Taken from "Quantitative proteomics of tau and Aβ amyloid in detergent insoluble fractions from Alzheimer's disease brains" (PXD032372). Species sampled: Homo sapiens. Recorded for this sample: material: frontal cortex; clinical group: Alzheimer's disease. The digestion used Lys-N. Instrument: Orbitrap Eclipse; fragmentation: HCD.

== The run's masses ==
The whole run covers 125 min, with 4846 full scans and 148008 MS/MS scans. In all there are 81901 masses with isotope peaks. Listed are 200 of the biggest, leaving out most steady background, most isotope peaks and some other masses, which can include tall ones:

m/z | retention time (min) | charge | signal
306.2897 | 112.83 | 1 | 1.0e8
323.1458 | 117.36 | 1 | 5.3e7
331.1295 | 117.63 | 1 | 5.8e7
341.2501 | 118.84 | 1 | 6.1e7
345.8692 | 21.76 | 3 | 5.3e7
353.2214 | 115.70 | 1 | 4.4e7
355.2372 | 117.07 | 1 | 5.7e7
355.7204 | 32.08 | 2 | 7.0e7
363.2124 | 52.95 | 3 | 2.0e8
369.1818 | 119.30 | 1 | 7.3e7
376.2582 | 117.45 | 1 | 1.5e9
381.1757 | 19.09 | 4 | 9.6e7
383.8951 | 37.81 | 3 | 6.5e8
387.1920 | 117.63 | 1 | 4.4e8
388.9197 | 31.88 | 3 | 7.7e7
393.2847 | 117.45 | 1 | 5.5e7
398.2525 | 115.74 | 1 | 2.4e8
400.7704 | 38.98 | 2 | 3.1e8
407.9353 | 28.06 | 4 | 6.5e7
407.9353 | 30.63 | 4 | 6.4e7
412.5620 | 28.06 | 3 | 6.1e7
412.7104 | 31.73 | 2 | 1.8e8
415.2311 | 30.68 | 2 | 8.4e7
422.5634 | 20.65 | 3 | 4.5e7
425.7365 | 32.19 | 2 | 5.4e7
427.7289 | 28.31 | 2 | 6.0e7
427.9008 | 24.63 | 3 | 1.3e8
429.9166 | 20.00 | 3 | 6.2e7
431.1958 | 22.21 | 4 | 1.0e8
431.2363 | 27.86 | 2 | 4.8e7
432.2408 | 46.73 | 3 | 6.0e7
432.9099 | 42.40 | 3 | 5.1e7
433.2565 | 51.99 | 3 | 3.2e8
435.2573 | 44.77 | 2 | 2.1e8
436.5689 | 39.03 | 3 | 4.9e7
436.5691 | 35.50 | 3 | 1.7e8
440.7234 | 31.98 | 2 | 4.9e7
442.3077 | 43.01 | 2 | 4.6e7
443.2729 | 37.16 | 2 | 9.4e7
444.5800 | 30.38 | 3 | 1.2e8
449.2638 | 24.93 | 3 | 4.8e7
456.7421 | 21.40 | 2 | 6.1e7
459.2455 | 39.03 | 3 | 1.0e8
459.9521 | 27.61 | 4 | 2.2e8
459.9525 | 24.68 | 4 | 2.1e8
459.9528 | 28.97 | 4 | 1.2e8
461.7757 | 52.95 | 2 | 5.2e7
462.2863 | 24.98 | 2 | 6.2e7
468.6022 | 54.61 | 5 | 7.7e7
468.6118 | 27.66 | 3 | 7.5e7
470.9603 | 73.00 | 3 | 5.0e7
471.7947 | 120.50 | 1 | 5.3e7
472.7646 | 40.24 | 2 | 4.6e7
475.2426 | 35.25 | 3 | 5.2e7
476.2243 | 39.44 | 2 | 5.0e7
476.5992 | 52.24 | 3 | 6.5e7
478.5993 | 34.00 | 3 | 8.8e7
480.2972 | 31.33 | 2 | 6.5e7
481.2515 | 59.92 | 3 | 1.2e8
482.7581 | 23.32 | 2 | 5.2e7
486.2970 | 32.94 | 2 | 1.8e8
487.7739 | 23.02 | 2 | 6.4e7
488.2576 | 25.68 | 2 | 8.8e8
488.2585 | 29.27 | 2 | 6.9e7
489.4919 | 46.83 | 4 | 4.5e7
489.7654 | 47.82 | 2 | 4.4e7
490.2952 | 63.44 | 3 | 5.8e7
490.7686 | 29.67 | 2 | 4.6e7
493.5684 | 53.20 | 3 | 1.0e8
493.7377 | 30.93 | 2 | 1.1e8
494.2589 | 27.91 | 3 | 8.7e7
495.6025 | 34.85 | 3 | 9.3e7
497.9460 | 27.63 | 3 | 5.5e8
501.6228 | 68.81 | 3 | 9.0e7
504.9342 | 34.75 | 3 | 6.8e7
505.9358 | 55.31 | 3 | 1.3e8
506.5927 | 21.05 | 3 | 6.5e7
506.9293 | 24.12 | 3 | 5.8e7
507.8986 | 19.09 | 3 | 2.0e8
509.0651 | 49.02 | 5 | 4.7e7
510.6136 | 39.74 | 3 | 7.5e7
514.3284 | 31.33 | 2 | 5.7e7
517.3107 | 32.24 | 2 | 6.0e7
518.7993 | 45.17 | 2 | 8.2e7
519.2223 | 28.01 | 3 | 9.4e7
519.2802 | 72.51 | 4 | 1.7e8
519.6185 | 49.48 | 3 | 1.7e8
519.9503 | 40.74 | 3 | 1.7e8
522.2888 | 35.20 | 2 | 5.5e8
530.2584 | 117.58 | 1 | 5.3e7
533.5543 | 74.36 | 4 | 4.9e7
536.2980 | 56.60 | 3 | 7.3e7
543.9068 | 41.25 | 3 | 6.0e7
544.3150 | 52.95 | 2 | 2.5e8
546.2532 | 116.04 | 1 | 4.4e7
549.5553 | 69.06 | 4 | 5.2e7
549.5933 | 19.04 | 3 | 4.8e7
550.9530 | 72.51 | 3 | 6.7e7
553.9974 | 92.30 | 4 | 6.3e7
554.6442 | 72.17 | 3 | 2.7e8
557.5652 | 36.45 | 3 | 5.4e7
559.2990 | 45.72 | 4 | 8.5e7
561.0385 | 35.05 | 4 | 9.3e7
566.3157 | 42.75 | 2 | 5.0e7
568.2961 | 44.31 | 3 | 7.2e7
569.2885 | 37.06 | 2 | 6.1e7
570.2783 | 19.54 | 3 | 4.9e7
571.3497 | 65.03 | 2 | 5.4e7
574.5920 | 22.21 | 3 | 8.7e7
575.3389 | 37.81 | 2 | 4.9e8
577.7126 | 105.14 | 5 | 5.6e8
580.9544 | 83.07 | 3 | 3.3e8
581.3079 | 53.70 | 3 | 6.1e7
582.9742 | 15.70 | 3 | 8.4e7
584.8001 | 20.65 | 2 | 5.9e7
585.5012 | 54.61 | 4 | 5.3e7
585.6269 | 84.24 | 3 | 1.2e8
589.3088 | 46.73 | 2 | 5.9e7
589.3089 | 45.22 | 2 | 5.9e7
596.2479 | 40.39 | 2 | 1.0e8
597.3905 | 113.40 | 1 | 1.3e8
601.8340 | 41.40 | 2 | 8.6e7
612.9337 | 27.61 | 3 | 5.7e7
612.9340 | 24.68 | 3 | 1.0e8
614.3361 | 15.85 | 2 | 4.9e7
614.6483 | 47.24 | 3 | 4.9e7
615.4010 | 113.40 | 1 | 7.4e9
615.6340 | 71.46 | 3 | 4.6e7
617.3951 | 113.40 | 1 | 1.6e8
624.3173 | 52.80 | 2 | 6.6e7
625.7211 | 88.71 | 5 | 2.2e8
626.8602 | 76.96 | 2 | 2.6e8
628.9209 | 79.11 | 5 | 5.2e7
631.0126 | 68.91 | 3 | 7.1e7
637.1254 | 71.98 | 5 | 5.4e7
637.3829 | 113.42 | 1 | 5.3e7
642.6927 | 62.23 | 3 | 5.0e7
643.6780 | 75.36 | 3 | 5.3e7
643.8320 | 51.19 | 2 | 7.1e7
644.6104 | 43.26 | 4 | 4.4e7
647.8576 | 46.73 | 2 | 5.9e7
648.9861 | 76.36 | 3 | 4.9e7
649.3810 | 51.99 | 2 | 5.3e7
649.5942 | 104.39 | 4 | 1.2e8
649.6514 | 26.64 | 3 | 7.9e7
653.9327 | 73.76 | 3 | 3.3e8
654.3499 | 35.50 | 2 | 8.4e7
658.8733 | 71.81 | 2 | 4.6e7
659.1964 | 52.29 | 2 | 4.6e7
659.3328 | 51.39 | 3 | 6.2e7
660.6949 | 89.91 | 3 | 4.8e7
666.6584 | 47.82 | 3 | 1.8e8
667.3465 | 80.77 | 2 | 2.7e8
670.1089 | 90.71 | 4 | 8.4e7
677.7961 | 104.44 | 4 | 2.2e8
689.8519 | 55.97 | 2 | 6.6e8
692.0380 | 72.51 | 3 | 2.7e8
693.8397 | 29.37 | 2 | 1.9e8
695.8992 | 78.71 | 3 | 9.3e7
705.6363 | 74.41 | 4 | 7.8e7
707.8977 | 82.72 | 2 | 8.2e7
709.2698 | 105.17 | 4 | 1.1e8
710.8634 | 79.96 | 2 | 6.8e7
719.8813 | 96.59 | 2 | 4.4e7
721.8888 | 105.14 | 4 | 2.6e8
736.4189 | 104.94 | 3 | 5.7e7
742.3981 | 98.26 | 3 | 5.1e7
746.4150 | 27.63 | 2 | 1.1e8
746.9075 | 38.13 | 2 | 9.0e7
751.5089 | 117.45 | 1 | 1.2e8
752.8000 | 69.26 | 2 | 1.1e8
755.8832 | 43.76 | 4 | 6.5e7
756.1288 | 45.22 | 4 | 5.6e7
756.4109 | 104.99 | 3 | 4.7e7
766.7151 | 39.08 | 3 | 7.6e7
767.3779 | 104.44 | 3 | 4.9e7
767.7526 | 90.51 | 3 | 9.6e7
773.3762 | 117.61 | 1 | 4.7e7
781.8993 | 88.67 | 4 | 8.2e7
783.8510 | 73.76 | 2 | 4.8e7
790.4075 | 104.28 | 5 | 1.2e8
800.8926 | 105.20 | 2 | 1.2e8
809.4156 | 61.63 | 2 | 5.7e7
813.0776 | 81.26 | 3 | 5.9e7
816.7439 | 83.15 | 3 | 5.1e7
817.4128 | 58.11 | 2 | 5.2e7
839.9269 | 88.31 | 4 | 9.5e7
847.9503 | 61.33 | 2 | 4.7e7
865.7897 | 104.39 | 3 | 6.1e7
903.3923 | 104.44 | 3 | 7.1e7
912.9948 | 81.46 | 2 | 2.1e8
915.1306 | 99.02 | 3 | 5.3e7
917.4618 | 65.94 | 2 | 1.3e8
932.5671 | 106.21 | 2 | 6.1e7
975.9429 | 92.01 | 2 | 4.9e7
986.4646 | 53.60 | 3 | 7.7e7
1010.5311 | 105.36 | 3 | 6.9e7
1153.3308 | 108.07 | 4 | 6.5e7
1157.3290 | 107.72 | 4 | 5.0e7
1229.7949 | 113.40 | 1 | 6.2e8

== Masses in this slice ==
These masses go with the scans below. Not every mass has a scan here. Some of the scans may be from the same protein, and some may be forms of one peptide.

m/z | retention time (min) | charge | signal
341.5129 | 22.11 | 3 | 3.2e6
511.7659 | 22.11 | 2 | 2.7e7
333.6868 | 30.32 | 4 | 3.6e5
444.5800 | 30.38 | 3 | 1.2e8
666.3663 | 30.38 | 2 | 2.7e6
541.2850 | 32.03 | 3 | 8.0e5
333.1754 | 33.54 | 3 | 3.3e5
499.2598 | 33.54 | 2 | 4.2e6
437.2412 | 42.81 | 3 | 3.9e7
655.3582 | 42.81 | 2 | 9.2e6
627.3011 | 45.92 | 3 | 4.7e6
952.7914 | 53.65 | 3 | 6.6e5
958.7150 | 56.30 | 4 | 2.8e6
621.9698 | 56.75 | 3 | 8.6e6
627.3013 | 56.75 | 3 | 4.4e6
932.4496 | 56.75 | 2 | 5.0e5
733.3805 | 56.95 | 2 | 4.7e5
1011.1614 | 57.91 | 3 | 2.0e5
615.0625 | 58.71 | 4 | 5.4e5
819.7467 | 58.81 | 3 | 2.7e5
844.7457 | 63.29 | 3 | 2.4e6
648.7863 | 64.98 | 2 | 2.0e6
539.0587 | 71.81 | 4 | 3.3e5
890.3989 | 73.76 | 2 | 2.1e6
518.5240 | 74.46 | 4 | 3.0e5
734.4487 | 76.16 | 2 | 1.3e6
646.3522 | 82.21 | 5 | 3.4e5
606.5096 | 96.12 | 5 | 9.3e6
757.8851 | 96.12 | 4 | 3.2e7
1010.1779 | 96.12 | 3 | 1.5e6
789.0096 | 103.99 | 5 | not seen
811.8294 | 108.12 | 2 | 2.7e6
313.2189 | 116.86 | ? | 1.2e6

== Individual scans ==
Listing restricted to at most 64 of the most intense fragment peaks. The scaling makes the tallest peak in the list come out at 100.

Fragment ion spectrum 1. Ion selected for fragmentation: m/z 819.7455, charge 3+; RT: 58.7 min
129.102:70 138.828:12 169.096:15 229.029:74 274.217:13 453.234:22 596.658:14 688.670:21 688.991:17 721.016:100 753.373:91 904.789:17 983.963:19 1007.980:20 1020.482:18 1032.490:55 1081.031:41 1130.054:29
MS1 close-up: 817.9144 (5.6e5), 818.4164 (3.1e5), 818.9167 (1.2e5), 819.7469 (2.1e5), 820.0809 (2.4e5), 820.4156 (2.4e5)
ID: KAPPPSLTDC[Carbamidomethyl]IGTVDSRAESIDK (confidence 60%)
Ions assigned: 129.102 -> y1-H2O, 453.234 -> y8++, 721.016 -> y20+++, 983.963 -> y18++, 1020.482 -> y9, 1032.490 -> y19++

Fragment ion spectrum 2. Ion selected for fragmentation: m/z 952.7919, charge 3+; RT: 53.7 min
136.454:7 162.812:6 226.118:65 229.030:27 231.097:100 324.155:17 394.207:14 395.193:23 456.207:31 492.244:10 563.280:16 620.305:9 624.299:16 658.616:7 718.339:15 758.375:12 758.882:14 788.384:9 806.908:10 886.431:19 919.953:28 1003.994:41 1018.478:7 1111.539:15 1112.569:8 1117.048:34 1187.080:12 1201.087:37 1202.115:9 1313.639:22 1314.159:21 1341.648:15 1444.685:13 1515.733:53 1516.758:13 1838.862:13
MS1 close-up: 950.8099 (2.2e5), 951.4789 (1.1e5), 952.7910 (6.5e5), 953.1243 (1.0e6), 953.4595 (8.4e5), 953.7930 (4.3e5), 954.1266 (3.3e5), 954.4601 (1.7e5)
ID: KEATADQGSRLESAAPPEPAPEPAPQPD (confidence 90%)
Ions assigned: 226.118 -> int PQ, 231.097 -> y2, 324.155 -> int PPE, 394.207 -> int PAPQ, 395.193 -> int APPE, 456.207 -> y4, 492.244 -> int PPEPA, 563.280 -> int PAPEPA, 620.305 -> int PEPAPQ, 624.299 -> y6, 758.375 -> b15++, 758.882 -> b15++ isotope, 806.908 -> b16++, 919.953 -> b18++, 1003.994 -> b20++, 1018.478 -> y10, 1117.048 -> b22++, 1201.087 -> b24++, 1313.639 -> b26++, 1341.648 -> y13, 1444.685 -> b14, 1515.733 -> b15, 1838.862 -> b18

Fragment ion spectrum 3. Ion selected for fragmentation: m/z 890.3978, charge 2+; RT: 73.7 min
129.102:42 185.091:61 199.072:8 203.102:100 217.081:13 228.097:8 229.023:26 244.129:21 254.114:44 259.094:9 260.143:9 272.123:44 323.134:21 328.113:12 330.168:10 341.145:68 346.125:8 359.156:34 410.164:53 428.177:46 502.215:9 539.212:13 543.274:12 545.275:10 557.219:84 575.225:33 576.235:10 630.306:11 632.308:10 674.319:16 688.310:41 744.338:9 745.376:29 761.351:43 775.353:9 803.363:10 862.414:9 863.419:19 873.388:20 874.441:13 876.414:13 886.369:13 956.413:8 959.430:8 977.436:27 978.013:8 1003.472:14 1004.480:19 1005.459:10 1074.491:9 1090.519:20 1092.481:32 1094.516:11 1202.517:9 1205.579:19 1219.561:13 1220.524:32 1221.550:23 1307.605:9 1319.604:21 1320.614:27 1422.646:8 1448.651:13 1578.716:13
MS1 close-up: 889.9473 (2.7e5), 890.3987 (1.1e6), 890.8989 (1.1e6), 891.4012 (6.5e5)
ID: [Acetyl]-AASSSEISEMKGVEESP (confidence 99%)
Ions assigned: 185.091 -> b2, 199.072 -> int SE-H2O, 203.102 -> y2, 217.081 -> int SE, 244.129 -> a3, 254.114 -> b3-H2O, 260.143 -> int MK, 272.123 -> b3, 328.113 -> int EES-H2O, 341.145 -> b4-H2O, 346.125 -> int EES, 359.156 -> b4, 428.177 -> b5-H2O, 557.219 -> b6-H2O, 575.225 -> b6, 688.310 -> b7, 745.376 -> y7, 775.353 -> b8, 876.414 -> y8, 886.369 -> b9-H2O, 1005.459 -> y9, 1074.491 -> y10-H2O, 1092.481 -> y10, 1202.517 -> b12-H2O, 1205.579 -> y11, 1220.524 -> b12, 1319.604 -> b13, 1320.614 -> b13 isotope, 1448.651 -> b14

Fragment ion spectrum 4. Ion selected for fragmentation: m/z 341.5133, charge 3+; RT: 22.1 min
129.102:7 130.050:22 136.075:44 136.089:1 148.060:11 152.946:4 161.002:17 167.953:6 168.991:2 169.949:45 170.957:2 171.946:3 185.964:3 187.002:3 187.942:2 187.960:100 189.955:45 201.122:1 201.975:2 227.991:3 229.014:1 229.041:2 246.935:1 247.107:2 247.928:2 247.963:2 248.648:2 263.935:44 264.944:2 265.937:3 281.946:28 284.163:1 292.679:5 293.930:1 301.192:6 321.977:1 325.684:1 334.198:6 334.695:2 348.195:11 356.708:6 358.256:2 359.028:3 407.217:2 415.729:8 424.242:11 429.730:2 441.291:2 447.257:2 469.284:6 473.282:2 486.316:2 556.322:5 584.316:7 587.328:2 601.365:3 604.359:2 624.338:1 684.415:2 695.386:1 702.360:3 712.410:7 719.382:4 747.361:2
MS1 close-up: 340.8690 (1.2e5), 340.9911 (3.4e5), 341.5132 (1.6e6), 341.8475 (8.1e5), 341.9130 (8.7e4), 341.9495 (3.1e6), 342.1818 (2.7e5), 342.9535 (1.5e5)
ID: KDIRAQYE (confidence 85%)
Ions assigned: 130.050 -> y1-H2O, 136.075 -> immonium Y, 148.060 -> y1, 248.648 -> b4-NH3++, 284.163 -> b5-NH3++, 292.679 -> b5++, 348.195 -> b6-NH3++, 356.708 -> b6++, 429.730 -> b7-NH3++, 469.284 -> int IRAQ, 684.415 -> a6, 695.386 -> b6-NH3, 712.410 -> b6

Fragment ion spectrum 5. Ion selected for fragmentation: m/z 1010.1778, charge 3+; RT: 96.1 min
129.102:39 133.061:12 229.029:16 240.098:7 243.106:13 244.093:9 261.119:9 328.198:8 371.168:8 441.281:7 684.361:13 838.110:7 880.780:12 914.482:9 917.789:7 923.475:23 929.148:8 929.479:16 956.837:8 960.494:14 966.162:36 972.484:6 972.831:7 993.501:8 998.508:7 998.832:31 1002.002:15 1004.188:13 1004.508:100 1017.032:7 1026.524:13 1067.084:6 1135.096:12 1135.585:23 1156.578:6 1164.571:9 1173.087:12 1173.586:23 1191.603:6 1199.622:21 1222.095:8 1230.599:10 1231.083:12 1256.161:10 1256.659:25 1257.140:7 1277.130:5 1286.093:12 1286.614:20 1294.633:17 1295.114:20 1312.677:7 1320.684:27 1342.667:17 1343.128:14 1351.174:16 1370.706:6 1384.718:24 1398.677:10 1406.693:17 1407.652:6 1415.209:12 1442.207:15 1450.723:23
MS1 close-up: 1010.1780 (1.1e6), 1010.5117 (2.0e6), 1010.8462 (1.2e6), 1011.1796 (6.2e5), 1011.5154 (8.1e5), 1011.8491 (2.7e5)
ID: KAQLQDLNDRFASFIERVHELEQQN (confidence 99%)
Ions assigned: 133.061 -> y1, 244.093 -> y2-NH3, 261.119 -> y2, 328.198 -> b3, 371.168 -> y3-H2O, 441.281 -> b4, 684.361 -> b6, 993.501 -> y16-NH3++, 1002.002 -> y16++, 1004.188 -> parent-H2O+++, 1004.508 -> parent-NH3+++, 1017.032 -> b17++, 1026.524 -> b9, 1135.096 -> b19++, 1164.571 -> y19-NH3++, 1173.087 -> y19++, 1173.586 -> y19++ isotope, 1199.622 -> b20++, 1222.095 -> y20-NH3++, 1230.599 -> y20++, 1256.161 -> b21++, 1256.659 -> b21++ isotope, 1294.633 -> y21++, 1312.677 -> b11-NH3, 1320.684 -> b22++, 1342.667 -> y22-NH3++, 1351.174 -> y22++, 1384.718 -> b23++, 1406.693 -> y23-NH3++, 1415.209 -> y23++, 1442.207 -> y24-NH3++, 1450.723 -> y24++

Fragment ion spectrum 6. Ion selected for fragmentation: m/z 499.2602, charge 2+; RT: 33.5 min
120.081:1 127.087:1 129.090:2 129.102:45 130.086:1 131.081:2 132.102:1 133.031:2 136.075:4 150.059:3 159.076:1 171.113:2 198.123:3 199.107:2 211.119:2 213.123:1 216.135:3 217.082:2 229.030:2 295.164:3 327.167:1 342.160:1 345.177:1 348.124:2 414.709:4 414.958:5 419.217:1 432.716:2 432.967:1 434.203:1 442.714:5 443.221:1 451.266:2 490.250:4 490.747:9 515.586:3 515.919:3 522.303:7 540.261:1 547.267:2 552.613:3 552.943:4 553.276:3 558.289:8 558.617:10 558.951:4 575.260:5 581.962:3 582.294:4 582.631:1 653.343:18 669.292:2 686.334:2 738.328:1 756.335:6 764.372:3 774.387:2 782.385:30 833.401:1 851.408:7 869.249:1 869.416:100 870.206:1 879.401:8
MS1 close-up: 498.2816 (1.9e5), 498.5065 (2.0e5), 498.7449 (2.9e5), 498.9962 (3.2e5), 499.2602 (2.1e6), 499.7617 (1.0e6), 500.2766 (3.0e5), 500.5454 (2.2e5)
ID: KSEMARYL (confidence 99%)
Ions assigned: 132.102 -> y1, 136.075 -> immonium Y, 198.123 -> b2-H2O, 199.107 -> b2-NH3, 216.135 -> b2, 217.082 -> int SE, 295.164 -> y2, 327.167 -> b3-H2O, 345.177 -> b3, 348.124 -> int SEM, 451.266 -> y3, 490.250 -> parent-H2O++, 490.747 -> parent-NH3++, 522.303 -> y4, 653.343 -> y5, 686.334 -> b6-NH3, 764.372 -> y6-H2O, 782.385 -> y6, 851.408 -> y7-H2O, 869.416 -> y7

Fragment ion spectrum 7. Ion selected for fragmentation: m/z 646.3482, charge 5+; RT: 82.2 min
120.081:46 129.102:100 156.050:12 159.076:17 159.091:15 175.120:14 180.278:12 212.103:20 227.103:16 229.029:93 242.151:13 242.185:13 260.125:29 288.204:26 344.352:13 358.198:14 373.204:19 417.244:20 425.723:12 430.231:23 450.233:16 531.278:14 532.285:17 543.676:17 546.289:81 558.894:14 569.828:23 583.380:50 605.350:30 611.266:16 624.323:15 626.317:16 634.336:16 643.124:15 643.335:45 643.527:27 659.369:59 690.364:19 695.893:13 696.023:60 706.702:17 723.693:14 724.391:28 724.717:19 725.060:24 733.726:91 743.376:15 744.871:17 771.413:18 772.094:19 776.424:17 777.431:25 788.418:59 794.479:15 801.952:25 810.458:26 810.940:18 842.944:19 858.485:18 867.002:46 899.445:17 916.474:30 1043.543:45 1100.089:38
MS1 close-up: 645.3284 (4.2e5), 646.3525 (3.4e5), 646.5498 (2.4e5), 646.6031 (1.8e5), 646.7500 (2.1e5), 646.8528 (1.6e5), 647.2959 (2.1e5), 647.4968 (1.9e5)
ID: KTLLDTEDKLKGAREENSGLLQELEELR (confidence 90%)
Ions assigned: 175.120 -> y1, 288.204 -> y2, 417.244 -> y3, 450.233 -> y7-NH3++, 546.289 -> y4, 659.369 -> y5, 696.023 -> b19+++, 733.726 -> b20+++, 771.413 -> b21+++, 788.418 -> y6, 899.445 -> b8-NH3, 916.474 -> b8, 1043.543 -> b19++, 1100.089 -> b20++

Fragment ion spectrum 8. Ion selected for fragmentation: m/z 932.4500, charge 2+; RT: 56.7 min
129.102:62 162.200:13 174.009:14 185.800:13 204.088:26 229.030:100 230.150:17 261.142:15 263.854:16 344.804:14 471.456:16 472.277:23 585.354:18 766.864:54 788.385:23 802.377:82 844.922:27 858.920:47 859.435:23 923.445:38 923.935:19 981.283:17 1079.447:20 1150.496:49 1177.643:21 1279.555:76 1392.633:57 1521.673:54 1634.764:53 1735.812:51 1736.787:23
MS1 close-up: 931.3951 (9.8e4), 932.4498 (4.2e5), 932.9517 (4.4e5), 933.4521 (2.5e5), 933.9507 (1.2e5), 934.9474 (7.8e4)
ID: KTLEIEAC[Carbamidomethyl]RGMNEALE (confidence 99%)
Ions assigned: 230.150 -> b2, 261.142 -> y2, 472.277 -> b4, 585.354 -> b5, 766.864 -> b13++, 802.377 -> b14++, 858.920 -> b15++, 923.445 -> parent-H2O++, 923.935 -> parent-NH3++, 1079.447 -> y9, 1150.496 -> y10, 1279.555 -> y11, 1392.633 -> y12, 1521.673 -> y13, 1634.764 -> y14, 1735.812 -> y15

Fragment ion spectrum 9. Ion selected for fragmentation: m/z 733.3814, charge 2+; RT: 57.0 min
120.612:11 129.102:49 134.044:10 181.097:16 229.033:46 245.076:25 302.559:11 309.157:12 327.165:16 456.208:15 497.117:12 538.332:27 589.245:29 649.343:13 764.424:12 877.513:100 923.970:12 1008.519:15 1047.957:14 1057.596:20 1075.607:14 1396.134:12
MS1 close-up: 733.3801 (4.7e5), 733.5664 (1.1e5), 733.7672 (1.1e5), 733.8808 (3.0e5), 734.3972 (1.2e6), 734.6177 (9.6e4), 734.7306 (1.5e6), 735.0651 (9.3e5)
ID: KPALQPELPTQED (confidence 90%)
Ions assigned: 134.044 -> y1, 245.076 -> y2-H2O, 309.157 -> int PTQ-H2O, 327.165 -> int PTQ, 456.208 -> int PTQE, 538.332 -> b5, 589.245 -> y5, 764.424 -> b7, 877.513 -> b8, 1057.596 -> b10-H2O, 1075.607 -> b10

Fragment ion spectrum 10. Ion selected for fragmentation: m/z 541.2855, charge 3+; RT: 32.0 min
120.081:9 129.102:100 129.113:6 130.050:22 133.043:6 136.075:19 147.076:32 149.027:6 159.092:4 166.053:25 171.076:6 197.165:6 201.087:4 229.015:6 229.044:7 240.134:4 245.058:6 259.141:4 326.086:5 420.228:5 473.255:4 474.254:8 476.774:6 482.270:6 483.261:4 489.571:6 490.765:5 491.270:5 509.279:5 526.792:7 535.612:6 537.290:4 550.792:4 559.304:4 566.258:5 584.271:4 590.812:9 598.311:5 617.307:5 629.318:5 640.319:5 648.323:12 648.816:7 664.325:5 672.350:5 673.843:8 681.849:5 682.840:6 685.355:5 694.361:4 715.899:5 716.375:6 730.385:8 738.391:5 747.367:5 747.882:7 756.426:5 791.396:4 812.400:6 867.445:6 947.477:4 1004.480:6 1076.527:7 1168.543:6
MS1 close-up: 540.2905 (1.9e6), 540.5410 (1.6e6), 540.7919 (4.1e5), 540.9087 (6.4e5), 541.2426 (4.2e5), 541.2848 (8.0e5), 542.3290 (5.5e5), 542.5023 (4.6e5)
ID: KFIKDADEEKASLQ (confidence 99%)
Ions assigned: 120.081 -> immonium F, 130.050 -> y1-NH3, 147.076 -> y1, 259.141 -> b2-NH3, 535.612 -> parent-NH3+++, 617.307 -> y11++, 673.843 -> y12++, 681.849 -> b12++, 738.391 -> b13++, 947.477 -> b8, 1076.527 -> b9

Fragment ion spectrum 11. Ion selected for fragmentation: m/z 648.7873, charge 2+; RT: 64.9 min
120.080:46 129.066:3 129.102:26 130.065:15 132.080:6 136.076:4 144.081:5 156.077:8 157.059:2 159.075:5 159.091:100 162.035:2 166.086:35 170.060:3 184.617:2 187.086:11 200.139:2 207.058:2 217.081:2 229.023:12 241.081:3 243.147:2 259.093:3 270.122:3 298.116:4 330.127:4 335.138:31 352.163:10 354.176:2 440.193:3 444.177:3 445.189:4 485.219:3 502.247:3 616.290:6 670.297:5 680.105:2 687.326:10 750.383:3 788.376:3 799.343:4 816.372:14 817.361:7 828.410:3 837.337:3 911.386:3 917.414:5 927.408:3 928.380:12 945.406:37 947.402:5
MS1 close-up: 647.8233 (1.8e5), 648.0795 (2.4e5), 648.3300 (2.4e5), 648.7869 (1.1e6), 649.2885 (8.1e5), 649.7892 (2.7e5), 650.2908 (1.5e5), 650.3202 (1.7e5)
ID: KNMQNAEEWF (confidence 99%)
Ions assigned: 120.080 -> immonium F, 159.091 -> immonium W, 166.086 -> y1, 241.081 -> int EE-H2O, 243.147 -> b2, 259.093 -> int EE, 352.163 -> y2, 444.177 -> int NAEE, 445.189 -> int MQNA, 485.219 -> b4-NH3, 502.247 -> b4, 616.290 -> b5, 670.297 -> b6-NH3, 687.326 -> b6, 788.376 -> a7, 799.343 -> b7-NH3, 816.372 -> b7, 917.414 -> a8, 927.408 -> b8-H2O, 928.380 -> b8-NH3, 945.406 -> b8

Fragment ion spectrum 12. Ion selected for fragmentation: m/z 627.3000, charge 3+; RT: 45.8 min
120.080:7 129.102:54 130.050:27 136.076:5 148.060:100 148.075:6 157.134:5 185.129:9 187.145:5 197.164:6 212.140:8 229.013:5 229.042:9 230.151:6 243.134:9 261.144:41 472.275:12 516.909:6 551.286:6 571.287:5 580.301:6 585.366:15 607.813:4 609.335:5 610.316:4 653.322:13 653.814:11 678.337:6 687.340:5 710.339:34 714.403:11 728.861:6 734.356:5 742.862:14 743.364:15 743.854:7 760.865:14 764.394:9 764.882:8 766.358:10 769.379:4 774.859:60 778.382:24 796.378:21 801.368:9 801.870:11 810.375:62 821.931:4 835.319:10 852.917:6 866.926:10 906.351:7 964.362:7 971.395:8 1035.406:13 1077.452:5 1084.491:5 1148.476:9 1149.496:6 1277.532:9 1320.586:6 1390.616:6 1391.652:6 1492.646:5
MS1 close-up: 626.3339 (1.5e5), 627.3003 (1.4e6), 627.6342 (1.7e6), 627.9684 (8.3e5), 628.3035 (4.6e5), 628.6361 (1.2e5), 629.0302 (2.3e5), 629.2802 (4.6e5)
Relative to scan 8, this peptide measures about 15.99 Da heavier. The peaks in common include that scan's b2, b4, b5 and y2. Moved by the same mass, divided by the ion's charge: that scan's b13++ to 774.859, b14++ to 810.375, b15++ to 866.926.
ID: KTLEIEAC[Carbamidomethyl]RGM[Oxidation]NEALE (confidence 99%)
Ions assigned: 130.050 -> y1-H2O, 148.060 -> y1, 157.134 -> int AL-CO, 185.129 -> int AL, 212.140 -> b2-H2O, 230.151 -> b2, 243.134 -> y2-H2O, 261.144 -> y2, 472.275 -> b4, 551.286 -> b9++, 571.287 -> b10-NH3++, 585.366 -> b5, 653.322 -> b11++, 710.339 -> b12++, 714.403 -> b6, 766.358 -> b13-NH3++, 774.859 -> b13++, 801.368 -> b14-H2O++, 801.870 -> b14-NH3++, 810.375 -> b14++, 866.926 -> b15++, 1077.452 -> y9-H2O, 1148.476 -> y10-H2O, 1277.532 -> y11-H2O, 1390.616 -> y12-H2O

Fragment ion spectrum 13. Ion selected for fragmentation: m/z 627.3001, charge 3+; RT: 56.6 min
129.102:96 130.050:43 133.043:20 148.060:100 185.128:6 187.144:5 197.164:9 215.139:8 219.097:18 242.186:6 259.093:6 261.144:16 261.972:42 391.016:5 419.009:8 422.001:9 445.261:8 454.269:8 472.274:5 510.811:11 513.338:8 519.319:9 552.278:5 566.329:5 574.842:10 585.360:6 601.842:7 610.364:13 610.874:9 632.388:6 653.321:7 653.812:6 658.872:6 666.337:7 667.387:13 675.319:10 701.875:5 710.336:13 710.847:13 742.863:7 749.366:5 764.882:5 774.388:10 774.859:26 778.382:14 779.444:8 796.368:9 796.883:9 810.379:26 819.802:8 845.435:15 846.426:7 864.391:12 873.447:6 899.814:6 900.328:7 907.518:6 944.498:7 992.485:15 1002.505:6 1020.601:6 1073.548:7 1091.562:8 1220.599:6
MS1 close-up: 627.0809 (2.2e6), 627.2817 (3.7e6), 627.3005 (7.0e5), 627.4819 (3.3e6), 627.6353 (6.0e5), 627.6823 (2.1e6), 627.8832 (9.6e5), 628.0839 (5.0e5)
The same precursor as scan 12, but 11 min later. Shared peaks include that scan's b4, b5, b11++, b12++, b13++, b14++, y1 and y2.
ID: KTLEIEAC[Carbamidomethyl]RGM[Oxidation]NEALE (confidence 90%)
Ions assigned: 130.050 -> y1-H2O, 133.043 -> immonium C(cam), 148.060 -> y1, 261.144 -> y2, 454.269 -> b4-H2O, 472.274 -> b4, 585.360 -> b5, 653.321 -> b11++, 710.336 -> b12++, 774.859 -> b13++, 810.379 -> b14++

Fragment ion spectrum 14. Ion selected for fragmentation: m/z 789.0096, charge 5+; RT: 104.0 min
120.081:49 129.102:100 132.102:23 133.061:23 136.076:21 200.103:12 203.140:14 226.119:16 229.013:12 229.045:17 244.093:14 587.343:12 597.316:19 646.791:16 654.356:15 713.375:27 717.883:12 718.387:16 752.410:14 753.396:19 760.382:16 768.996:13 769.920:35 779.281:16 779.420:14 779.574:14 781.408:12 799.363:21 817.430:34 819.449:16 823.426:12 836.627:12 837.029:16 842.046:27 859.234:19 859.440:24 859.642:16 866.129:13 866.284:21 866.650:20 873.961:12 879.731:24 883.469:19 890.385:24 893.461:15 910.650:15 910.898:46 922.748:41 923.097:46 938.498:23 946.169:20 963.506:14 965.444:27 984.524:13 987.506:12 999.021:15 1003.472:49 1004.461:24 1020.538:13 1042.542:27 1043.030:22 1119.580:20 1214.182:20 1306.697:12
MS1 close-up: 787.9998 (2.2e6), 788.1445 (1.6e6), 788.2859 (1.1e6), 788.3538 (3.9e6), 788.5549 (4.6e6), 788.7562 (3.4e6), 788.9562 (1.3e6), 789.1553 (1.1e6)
ID: KKVHEEEIAELQAQIQYAQISVEM[Oxidation]DVTKPDLSAAL (confidence 90%)
Ions assigned: 129.102 -> b2++, 132.102 -> y1, 136.076 -> immonium Y, 203.140 -> y2, 597.316 -> b10++, 717.883 -> b12++, 718.387 -> b12++ isotope, 753.396 -> b13++, 817.430 -> b14++, 1306.697 -> b11

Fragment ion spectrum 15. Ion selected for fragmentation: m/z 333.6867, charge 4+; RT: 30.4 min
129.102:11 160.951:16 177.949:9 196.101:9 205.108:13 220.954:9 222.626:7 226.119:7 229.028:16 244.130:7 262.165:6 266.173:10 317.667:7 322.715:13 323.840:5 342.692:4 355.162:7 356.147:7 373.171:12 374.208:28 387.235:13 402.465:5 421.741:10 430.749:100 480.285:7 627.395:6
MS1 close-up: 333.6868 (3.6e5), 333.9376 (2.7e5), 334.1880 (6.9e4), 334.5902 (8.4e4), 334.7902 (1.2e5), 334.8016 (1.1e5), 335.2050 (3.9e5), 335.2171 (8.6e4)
ID: KDEVSESRRLL (confidence 99%)
Ions assigned: 226.119 -> b2-H2O, 244.130 -> b2, 322.715 -> y5++, 355.162 -> b3-H2O, 356.147 -> b3-NH3, 373.171 -> b3, 387.235 -> y6++, 421.741 -> y7-H2O++, 430.749 -> y7++, 480.285 -> y8++, 627.395 -> y5-NH3

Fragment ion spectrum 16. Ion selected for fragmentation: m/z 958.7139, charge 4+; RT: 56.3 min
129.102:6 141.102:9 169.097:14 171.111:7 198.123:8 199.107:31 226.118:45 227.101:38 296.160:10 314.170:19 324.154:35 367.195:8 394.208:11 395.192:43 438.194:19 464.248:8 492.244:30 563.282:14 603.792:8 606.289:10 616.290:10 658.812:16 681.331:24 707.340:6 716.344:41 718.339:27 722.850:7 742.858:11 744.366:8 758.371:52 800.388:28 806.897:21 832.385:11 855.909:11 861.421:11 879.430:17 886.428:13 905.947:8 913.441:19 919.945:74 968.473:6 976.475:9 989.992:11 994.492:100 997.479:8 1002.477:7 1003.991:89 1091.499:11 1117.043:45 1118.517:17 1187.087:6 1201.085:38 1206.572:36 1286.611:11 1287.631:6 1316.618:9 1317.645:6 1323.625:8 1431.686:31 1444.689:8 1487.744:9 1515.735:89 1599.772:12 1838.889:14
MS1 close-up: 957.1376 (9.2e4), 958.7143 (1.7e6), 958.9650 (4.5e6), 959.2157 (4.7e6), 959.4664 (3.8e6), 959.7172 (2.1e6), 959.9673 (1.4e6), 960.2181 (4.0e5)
Compared with scan 2, this peptide measures about 975.47 Da heavier. The peaks in common include that scan's b15, b15++, b16++, b18, b18++, b20++, b22++ and b24++. Moved by the same mass: that scan's y2 to 1206.572 (y11 here), y4 to 1431.686 (y13 here), y6 to 1599.772 (y15 here).
ID: KEATADQGSRLESAAPPEPAPEPAPQPDPRPDSQPTP (confidence 90%)
Ions assigned: 141.102 -> int AP-CO, 169.097 -> int AP, 198.123 -> int PQ-CO, 199.107 -> y2-H2O, 226.118 -> int PQ, 227.101 -> int PE, 296.160 -> y3-H2O, 314.170 -> y3, 324.154 -> int PPE, 394.208 -> int PAPQ, 395.192 -> int APPE, 438.194 -> int PQPD, 492.244 -> int PPEPA, 563.282 -> int PAPEPA, 603.792 -> y11++, 606.289 -> int PAPQPD, 616.290 -> b6, 658.812 -> y12-H2O++, 681.331 -> int PRPDSQ, 707.340 -> y13-H2O++, 716.344 -> y13++, 722.850 -> b14++, 742.858 -> y14-H2O++, 758.371 -> b15++, 800.388 -> y15++, 806.897 -> b16++, 855.909 -> y16-H2O++, 879.430 -> y8-H2O, 913.441 -> y17++, 919.945 -> b18++, 968.473 -> b19++, 976.475 -> y9-H2O, 994.492 -> y9, 997.479 -> y19++, 1003.991 -> b20++, 1091.499 -> y10-H2O, 1117.043 -> b22++, 1201.085 -> b24++, 1206.572 -> y11, 1286.611 -> b12, 1316.618 -> y12-H2O, 1431.686 -> y13, 1444.689 -> b14, 1487.744 -> a15, 1515.735 -> b15, 1599.772 -> y15, 1838.889 -> b18

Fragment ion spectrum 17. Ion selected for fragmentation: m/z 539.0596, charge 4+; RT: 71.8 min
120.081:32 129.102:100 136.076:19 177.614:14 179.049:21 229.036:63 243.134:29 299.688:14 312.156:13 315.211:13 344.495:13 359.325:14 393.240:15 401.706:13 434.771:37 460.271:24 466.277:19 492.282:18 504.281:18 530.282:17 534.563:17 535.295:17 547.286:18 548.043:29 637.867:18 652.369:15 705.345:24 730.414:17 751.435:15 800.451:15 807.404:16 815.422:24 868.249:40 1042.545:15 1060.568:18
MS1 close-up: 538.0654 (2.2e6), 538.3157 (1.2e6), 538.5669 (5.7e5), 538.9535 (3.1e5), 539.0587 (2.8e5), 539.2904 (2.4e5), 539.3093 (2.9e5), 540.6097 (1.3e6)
ID: KSLHSVVQTLESDKVKLEL (confidence 90%)
Ions assigned: 243.134 -> y2-H2O, 466.277 -> b4, 534.563 -> parent-H2O++++, 535.295 -> b5-H2O, 637.867 -> y11++, 652.369 -> b6, 751.435 -> b7, 1042.545 -> y9-H2O, 1060.568 -> y9

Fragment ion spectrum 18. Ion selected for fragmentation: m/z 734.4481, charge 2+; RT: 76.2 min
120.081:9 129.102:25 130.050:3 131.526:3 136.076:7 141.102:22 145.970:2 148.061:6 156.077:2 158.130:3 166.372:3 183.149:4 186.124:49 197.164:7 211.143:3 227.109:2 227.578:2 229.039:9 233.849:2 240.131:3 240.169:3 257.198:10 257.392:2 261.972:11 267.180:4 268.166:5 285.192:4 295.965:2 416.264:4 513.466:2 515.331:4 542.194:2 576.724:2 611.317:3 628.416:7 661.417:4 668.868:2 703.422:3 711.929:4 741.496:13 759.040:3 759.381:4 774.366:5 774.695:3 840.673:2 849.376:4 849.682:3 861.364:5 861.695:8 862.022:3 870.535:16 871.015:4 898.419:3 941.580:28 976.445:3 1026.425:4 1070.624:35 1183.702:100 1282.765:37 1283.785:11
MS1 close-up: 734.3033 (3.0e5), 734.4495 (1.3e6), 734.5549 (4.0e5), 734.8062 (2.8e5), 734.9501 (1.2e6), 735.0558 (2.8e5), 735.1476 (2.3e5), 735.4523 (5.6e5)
ID: [Carbamidomethyl]-KVLEAELLVLRQ (confidence 55%); or K[Carbamidomethyl]VLEAELLVLRQ (confidence 35%)
The peaks do not settle the modification site.
Ions assigned under the best match: 130.050 -> y1-NH3, 158.130 -> a1, 186.124 -> b1, 257.198 -> a2, 267.180 -> b2-H2O, 268.166 -> b2-NH3, 285.192 -> b2, 416.264 -> y3, 515.331 -> y4, 628.416 -> y5, 661.417 -> b11++, 741.496 -> y6, 870.535 -> y7, 941.580 -> y8, 1070.624 -> y9, 1183.702 -> y10, 1282.765 -> y11

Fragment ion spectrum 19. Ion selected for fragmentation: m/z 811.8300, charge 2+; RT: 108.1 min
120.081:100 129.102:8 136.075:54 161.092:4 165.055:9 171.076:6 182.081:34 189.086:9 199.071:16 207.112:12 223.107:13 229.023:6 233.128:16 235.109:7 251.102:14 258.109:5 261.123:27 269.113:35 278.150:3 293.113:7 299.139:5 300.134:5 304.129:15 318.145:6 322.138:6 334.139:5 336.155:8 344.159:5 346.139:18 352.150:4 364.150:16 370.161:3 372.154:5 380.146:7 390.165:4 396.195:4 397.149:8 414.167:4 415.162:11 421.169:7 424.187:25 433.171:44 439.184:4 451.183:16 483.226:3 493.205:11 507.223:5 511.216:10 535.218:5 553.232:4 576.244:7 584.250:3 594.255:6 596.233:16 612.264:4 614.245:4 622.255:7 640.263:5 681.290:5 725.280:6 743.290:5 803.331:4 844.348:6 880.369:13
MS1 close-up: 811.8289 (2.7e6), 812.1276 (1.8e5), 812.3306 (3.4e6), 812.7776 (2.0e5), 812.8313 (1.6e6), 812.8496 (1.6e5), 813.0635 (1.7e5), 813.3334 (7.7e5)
ID: [Acetyl]-SSFSYEPYYSTSY (confidence 99%)
Ions assigned: 120.081 -> immonium F, 136.075 -> immonium Y, 182.081 -> y1, 189.086 -> a2, 199.071 -> b2-H2O, 207.112 -> int SF-CO, 233.128 -> int PY-CO, 235.109 -> int SF, 251.102 -> y2-H2O, 261.123 -> int PY, 269.113 -> y2, 293.113 -> int YE, 304.129 -> int SFS-H2O, 322.138 -> int SFS, 336.155 -> a3, 346.139 -> b3-H2O, 352.150 -> y3-H2O, 364.150 -> b3, 370.161 -> y3, 372.154 -> int YEP-H2O, 380.146 -> int SYE, 390.165 -> int YEP, 414.167 -> int YYS, 424.187 -> int PYY, 433.171 -> b4-H2O, 439.184 -> y4-H2O, 451.183 -> b4, 511.216 -> int PYYS, 553.232 -> int YEPY, 596.233 -> b5-H2O, 612.264 -> int PYYST, 614.245 -> b5, 725.280 -> b6-H2O, 743.290 -> b6, 880.369 -> y7

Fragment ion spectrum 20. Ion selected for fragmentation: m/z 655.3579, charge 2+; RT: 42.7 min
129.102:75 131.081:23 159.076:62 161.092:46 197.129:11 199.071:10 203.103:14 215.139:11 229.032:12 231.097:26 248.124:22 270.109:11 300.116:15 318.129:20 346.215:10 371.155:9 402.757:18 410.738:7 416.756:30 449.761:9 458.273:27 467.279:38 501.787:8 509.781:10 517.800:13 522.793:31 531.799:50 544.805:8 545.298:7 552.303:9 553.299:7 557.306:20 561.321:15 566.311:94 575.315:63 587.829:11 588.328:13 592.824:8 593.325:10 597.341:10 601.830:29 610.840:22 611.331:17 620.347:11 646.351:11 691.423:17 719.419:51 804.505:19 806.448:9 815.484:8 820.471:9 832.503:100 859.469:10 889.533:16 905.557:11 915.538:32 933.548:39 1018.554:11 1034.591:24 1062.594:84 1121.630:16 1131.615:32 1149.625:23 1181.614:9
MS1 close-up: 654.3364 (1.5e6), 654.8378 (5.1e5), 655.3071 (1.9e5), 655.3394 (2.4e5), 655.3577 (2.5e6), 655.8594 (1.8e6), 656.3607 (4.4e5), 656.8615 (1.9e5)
ID: KSRFTVLTESAA (confidence 99%)
Ions assigned: 131.081 -> int SA-CO, 159.076 -> int SA, 161.092 -> y2, 197.129 -> int LT-H2O, 203.103 -> int TE-CO, 215.139 -> int LT, 231.097 -> int TE, 248.124 -> y3, 300.116 -> int TES-H2O, 318.129 -> int TES, 416.756 -> b7++, 458.273 -> b8-H2O++, 467.279 -> b8++, 522.793 -> b9-H2O++, 531.799 -> b9++, 566.311 -> b10-H2O++, 575.315 -> b10++, 601.830 -> b11-H2O++, 610.840 -> b11++, 620.347 -> b5, 646.351 -> parent-H2O++, 691.423 -> a6, 719.419 -> b6, 804.505 -> a7, 832.503 -> b7, 905.557 -> a8, 915.538 -> b8-H2O, 933.548 -> b8, 1034.591 -> a9, 1062.594 -> b9, 1121.630 -> a10, 1131.615 -> b10-H2O, 1149.625 -> b10, 1181.614 -> y11

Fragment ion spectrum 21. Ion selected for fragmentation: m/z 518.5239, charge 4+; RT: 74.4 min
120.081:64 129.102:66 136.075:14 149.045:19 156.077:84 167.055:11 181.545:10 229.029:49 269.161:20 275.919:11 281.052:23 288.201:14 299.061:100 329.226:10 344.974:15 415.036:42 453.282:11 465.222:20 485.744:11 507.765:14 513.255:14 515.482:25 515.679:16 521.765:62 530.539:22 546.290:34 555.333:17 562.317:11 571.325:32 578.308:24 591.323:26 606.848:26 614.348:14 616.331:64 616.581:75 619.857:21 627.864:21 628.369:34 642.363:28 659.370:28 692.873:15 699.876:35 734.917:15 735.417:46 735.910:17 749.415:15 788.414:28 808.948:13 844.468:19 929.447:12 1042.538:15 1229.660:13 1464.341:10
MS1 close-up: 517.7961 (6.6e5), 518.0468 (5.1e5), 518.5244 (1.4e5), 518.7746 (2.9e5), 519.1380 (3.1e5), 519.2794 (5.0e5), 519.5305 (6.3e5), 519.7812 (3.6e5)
Compared with scan 7, the neutral mass is about 1156.64 Da lighter. Recurring here: that scan's y2, y4, y5 and y6. Moved by the same mass, divided by the ion's charge: scan 7's b19++ to 465.222 (b9++ here), b20++ to 521.765 (b10++ here).
ID: KGAREENSGLLQELEELR (confidence 90%)
Ions assigned: 120.081 -> b3-H2O++, 288.201 -> y2, 465.222 -> b9++, 513.255 -> b10-NH3++, 521.765 -> b10++, 546.290 -> y4, 578.308 -> b11++, 591.323 -> y10-H2O++, 659.370 -> y5, 788.414 -> y6, 929.447 -> b9, 1042.538 -> b10

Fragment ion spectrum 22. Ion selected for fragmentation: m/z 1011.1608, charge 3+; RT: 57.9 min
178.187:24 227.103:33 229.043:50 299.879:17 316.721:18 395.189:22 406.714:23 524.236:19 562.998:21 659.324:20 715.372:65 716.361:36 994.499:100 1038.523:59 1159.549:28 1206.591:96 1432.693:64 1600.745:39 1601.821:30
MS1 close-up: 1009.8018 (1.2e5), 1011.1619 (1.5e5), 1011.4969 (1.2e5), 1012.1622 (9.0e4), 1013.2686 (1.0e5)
Compared with scan 16, the neutral mass is about 800.37 Da lighter. The peaks in common include scan 16's y9 and y13++. Moved by the same mass, divided by the ion's charge: that scan's b15 to 715.372 (b7 here), b16++ to 406.714 (b8++ here), b18 to 1038.523 (b10 here).
ID: SRLESAAPPEPAPEPAPQPDPRPDSQPTP (confidence 90%)
Ions assigned: 227.103 -> int PE, 395.189 -> int APPE, 406.714 -> b8++, 715.372 -> b7, 716.361 -> y13++, 994.499 -> y9, 1038.523 -> b10, 1206.591 -> b12, 1432.693 -> b14

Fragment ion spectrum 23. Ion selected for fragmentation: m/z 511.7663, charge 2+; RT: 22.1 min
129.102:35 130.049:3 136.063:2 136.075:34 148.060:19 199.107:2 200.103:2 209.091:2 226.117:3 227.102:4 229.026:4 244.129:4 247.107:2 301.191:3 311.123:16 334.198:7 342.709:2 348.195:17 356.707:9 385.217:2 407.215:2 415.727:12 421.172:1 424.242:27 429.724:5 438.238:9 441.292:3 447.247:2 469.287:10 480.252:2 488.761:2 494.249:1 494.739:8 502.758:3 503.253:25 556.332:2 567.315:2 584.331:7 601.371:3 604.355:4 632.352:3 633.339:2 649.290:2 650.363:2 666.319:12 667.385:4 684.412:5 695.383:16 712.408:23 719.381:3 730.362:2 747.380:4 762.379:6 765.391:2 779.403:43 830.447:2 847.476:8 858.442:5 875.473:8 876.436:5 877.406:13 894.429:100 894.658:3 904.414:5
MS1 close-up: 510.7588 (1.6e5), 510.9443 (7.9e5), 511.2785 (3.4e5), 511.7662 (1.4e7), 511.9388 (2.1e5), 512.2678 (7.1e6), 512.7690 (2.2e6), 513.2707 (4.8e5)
The same neutral mass as scan 4, at another charge and at about the same time. The peaks in common include that scan's b6, b6++ and y1.
ID: KDIRAQYE (confidence 99%)
Ions assigned: 130.049 -> y1-H2O, 136.075 -> immonium Y, 148.060 -> y1, 200.103 -> int AQ, 226.117 -> b2-H2O, 227.102 -> b2-NH3, 244.129 -> b2, 311.123 -> y2, 348.195 -> b6-NH3++, 356.707 -> b6++, 385.217 -> int DIR, 421.172 -> y3-H2O, 429.724 -> b7-NH3++, 438.238 -> b7++, 469.287 -> int IRAQ, 502.758 -> parent-H2O++, 503.253 -> parent-NH3++, 649.290 -> y5-NH3, 666.319 -> y5, 684.412 -> a6, 695.383 -> b6-NH3, 712.408 -> b6, 762.379 -> y6-NH3, 779.403 -> y6, 847.476 -> a7, 858.442 -> b7-NH3, 875.473 -> b7, 877.406 -> y7-NH3, 894.429 -> y7

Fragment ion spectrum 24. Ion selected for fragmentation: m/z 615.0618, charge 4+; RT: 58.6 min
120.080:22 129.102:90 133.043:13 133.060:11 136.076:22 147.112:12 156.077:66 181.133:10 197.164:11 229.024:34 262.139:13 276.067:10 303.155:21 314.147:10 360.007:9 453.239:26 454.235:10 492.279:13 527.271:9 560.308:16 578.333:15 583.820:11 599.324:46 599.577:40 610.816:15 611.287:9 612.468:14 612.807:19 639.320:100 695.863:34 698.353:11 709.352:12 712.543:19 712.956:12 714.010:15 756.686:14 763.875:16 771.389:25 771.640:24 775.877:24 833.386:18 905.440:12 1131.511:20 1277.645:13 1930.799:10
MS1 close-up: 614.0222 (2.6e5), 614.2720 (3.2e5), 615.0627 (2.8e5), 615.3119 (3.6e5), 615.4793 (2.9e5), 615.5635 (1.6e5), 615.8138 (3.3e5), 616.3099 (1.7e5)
ID: KAPPPSLTDC[Carbamidomethyl]IGTVDSRAESIDK (confidence 90%)
Ions assigned: 129.102 -> y1-H2O, 133.043 -> immonium C(cam), 147.112 -> y1, 262.139 -> y2, 453.239 -> y8++, 492.279 -> int PPPSL, 578.333 -> b6, 610.816 -> y11++, 639.320 -> y12++, 695.863 -> y13++, 775.877 -> y14++, 833.386 -> y15++, 1277.645 -> y12

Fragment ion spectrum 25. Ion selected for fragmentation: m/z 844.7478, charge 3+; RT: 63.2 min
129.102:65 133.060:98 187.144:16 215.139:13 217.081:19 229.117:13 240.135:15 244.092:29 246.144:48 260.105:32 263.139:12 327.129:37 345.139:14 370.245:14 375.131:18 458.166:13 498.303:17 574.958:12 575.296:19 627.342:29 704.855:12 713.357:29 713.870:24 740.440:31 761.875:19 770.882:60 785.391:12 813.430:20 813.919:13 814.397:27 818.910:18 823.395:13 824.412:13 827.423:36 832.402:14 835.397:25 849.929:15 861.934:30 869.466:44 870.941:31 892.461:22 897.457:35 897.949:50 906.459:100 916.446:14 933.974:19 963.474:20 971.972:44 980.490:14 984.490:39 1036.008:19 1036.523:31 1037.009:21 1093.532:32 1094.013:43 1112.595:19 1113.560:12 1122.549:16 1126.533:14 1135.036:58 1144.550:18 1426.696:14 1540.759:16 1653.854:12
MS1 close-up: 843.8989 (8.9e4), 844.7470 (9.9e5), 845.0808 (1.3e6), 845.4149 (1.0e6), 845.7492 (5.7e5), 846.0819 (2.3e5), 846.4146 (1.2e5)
ID: KQLQELEDKQNADISAMQDTIN (confidence 99%)
Ions assigned: 133.060 -> y1, 187.144 -> int TI-CO, 215.139 -> int TI, 217.081 -> int DT, 229.117 -> y2-NH3, 240.135 -> b2-NH3, 244.092 -> int QD, 246.144 -> y2, 260.105 -> int MQ, 327.129 -> int QDT-H2O, 345.139 -> int QDT, 370.245 -> b3, 375.131 -> int MQD, 498.303 -> b4, 627.342 -> b5, 704.855 -> b12-NH3++, 713.357 -> b12++, 740.440 -> b6, 761.875 -> b13-H2O++, 770.882 -> b13++, 818.910 -> b14-NH3++, 827.423 -> b14++, 861.934 -> b15-H2O++, 869.466 -> b7, 870.941 -> b15++, 897.457 -> b16-H2O++, 897.949 -> b16-NH3++, 906.459 -> b16++, 963.474 -> b17-NH3++, 971.972 -> b17++, 984.490 -> b8, 1036.008 -> b18++, 1093.532 -> b19++, 1112.595 -> b9, 1135.036 -> b20-H2O++, 1540.759 -> b13, 1653.854 -> b14

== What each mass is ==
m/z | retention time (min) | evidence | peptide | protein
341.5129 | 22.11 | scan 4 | KDIRAQYE | NEFL
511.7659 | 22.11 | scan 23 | KDIRAQYE | NEFL
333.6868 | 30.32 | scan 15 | KDEVSESRRLL | NEFL
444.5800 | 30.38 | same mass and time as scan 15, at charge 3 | KDEVSESRRLL | NEFL
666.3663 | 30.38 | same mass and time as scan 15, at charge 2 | KDEVSESRRLL | NEFL
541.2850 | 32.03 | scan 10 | KFIKDADEEKASLQ | CLIP1
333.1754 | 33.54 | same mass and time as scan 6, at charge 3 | KSEMARYL | NEFL
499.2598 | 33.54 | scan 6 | KSEMARYL | NEFL
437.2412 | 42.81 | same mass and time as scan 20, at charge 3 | KSRFTVLTESAA | NEFL
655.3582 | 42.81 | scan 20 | KSRFTVLTESAA | NEFL
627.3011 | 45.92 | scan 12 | KTLEIEAC[Carbamidomethyl]RGM[Oxidation]NEALE | NEFL
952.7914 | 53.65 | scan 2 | KEATADQGSRLESAAPPEPAPEPAPQPD | PRRT2
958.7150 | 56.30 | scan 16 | KEATADQGSRLESAAPPEPAPEPAPQPDPRPDSQPTP | PRRT2
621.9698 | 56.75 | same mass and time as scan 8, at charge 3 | KTLEIEAC[Carbamidomethyl]RGMNEALE | NEFL
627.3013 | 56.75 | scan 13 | KTLEIEAC[Carbamidomethyl]RGM[Oxidation]NEALE | NEFL
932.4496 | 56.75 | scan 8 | KTLEIEAC[Carbamidomethyl]RGMNEALE | NEFL
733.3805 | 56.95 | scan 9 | KPALQPELPTQED | PRRT2
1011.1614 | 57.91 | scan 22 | SRLESAAPPEPAPEPAPQPDPRPDSQPTP | PRRT2
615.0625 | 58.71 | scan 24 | KAPPPSLTDC[Carbamidomethyl]IGTVDSRAESIDK | CHMP5
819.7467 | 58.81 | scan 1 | KAPPPSLTDC[Carbamidomethyl]IGTVDSRAESIDK (uncertain) | CHMP5, if the peptide is right
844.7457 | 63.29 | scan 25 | KQLQELEDKQNADISAMQDTIN | NEFL
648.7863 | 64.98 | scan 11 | KNMQNAEEWF | NEFL
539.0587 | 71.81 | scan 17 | KSLHSVVQTLESDKVKLEL | CLIP1
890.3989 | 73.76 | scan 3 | [Acetyl]-AASSSEISEMKGVEESP | PRRT2
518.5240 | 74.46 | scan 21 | KGAREENSGLLQELEELR | CLIP1
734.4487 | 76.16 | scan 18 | [Carbamidomethyl]-KVLEAELLVLRQ (site uncertain) | NEFL
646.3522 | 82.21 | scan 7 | KTLLDTEDKLKGAREENSGLLQELEELR | CLIP1
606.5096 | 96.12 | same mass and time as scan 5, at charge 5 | KAQLQDLNDRFASFIERVHELEQQN | NEFL
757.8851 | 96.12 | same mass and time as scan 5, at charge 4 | KAQLQDLNDRFASFIERVHELEQQN | NEFL
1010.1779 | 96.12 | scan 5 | KAQLQDLNDRFASFIERVHELEQQN | NEFL
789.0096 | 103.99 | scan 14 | KKVHEEEIAELQAQIQYAQISVEM[Oxidation]DVTKPDLSAAL | NEFL
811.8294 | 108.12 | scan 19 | [Acetyl]-SSFSYEPYYSTSY | NEFL
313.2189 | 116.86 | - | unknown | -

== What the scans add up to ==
- Scans 2, 3, 9, 16 and 22: 5 peptides of Proline-rich transmembrane protein 2 (PRRT2, Q7Z6L0). These scans cover residues 2-18 and 116-165 of its 340 residues.
- Scans 4, 5, 6, 8, 11, 12, 13, 14, 15, 18, 19, 20, 23 and 25: 11 peptides of Neurofilament light polypeptide (NEFL, P07196). These scans cover residues 2-14, 91-127, 224-266, 271-292, 302-312, 315-352 and 362-369 of its 543 residues.
- Scans 7, 10, 17 and 21: 4 peptides of CAP-Gly domain-containing linker protein 1 (CLIP1, P30622). These scans cover residues 1049-1076, 1219-1232 and 1267-1285 of its 1438 residues.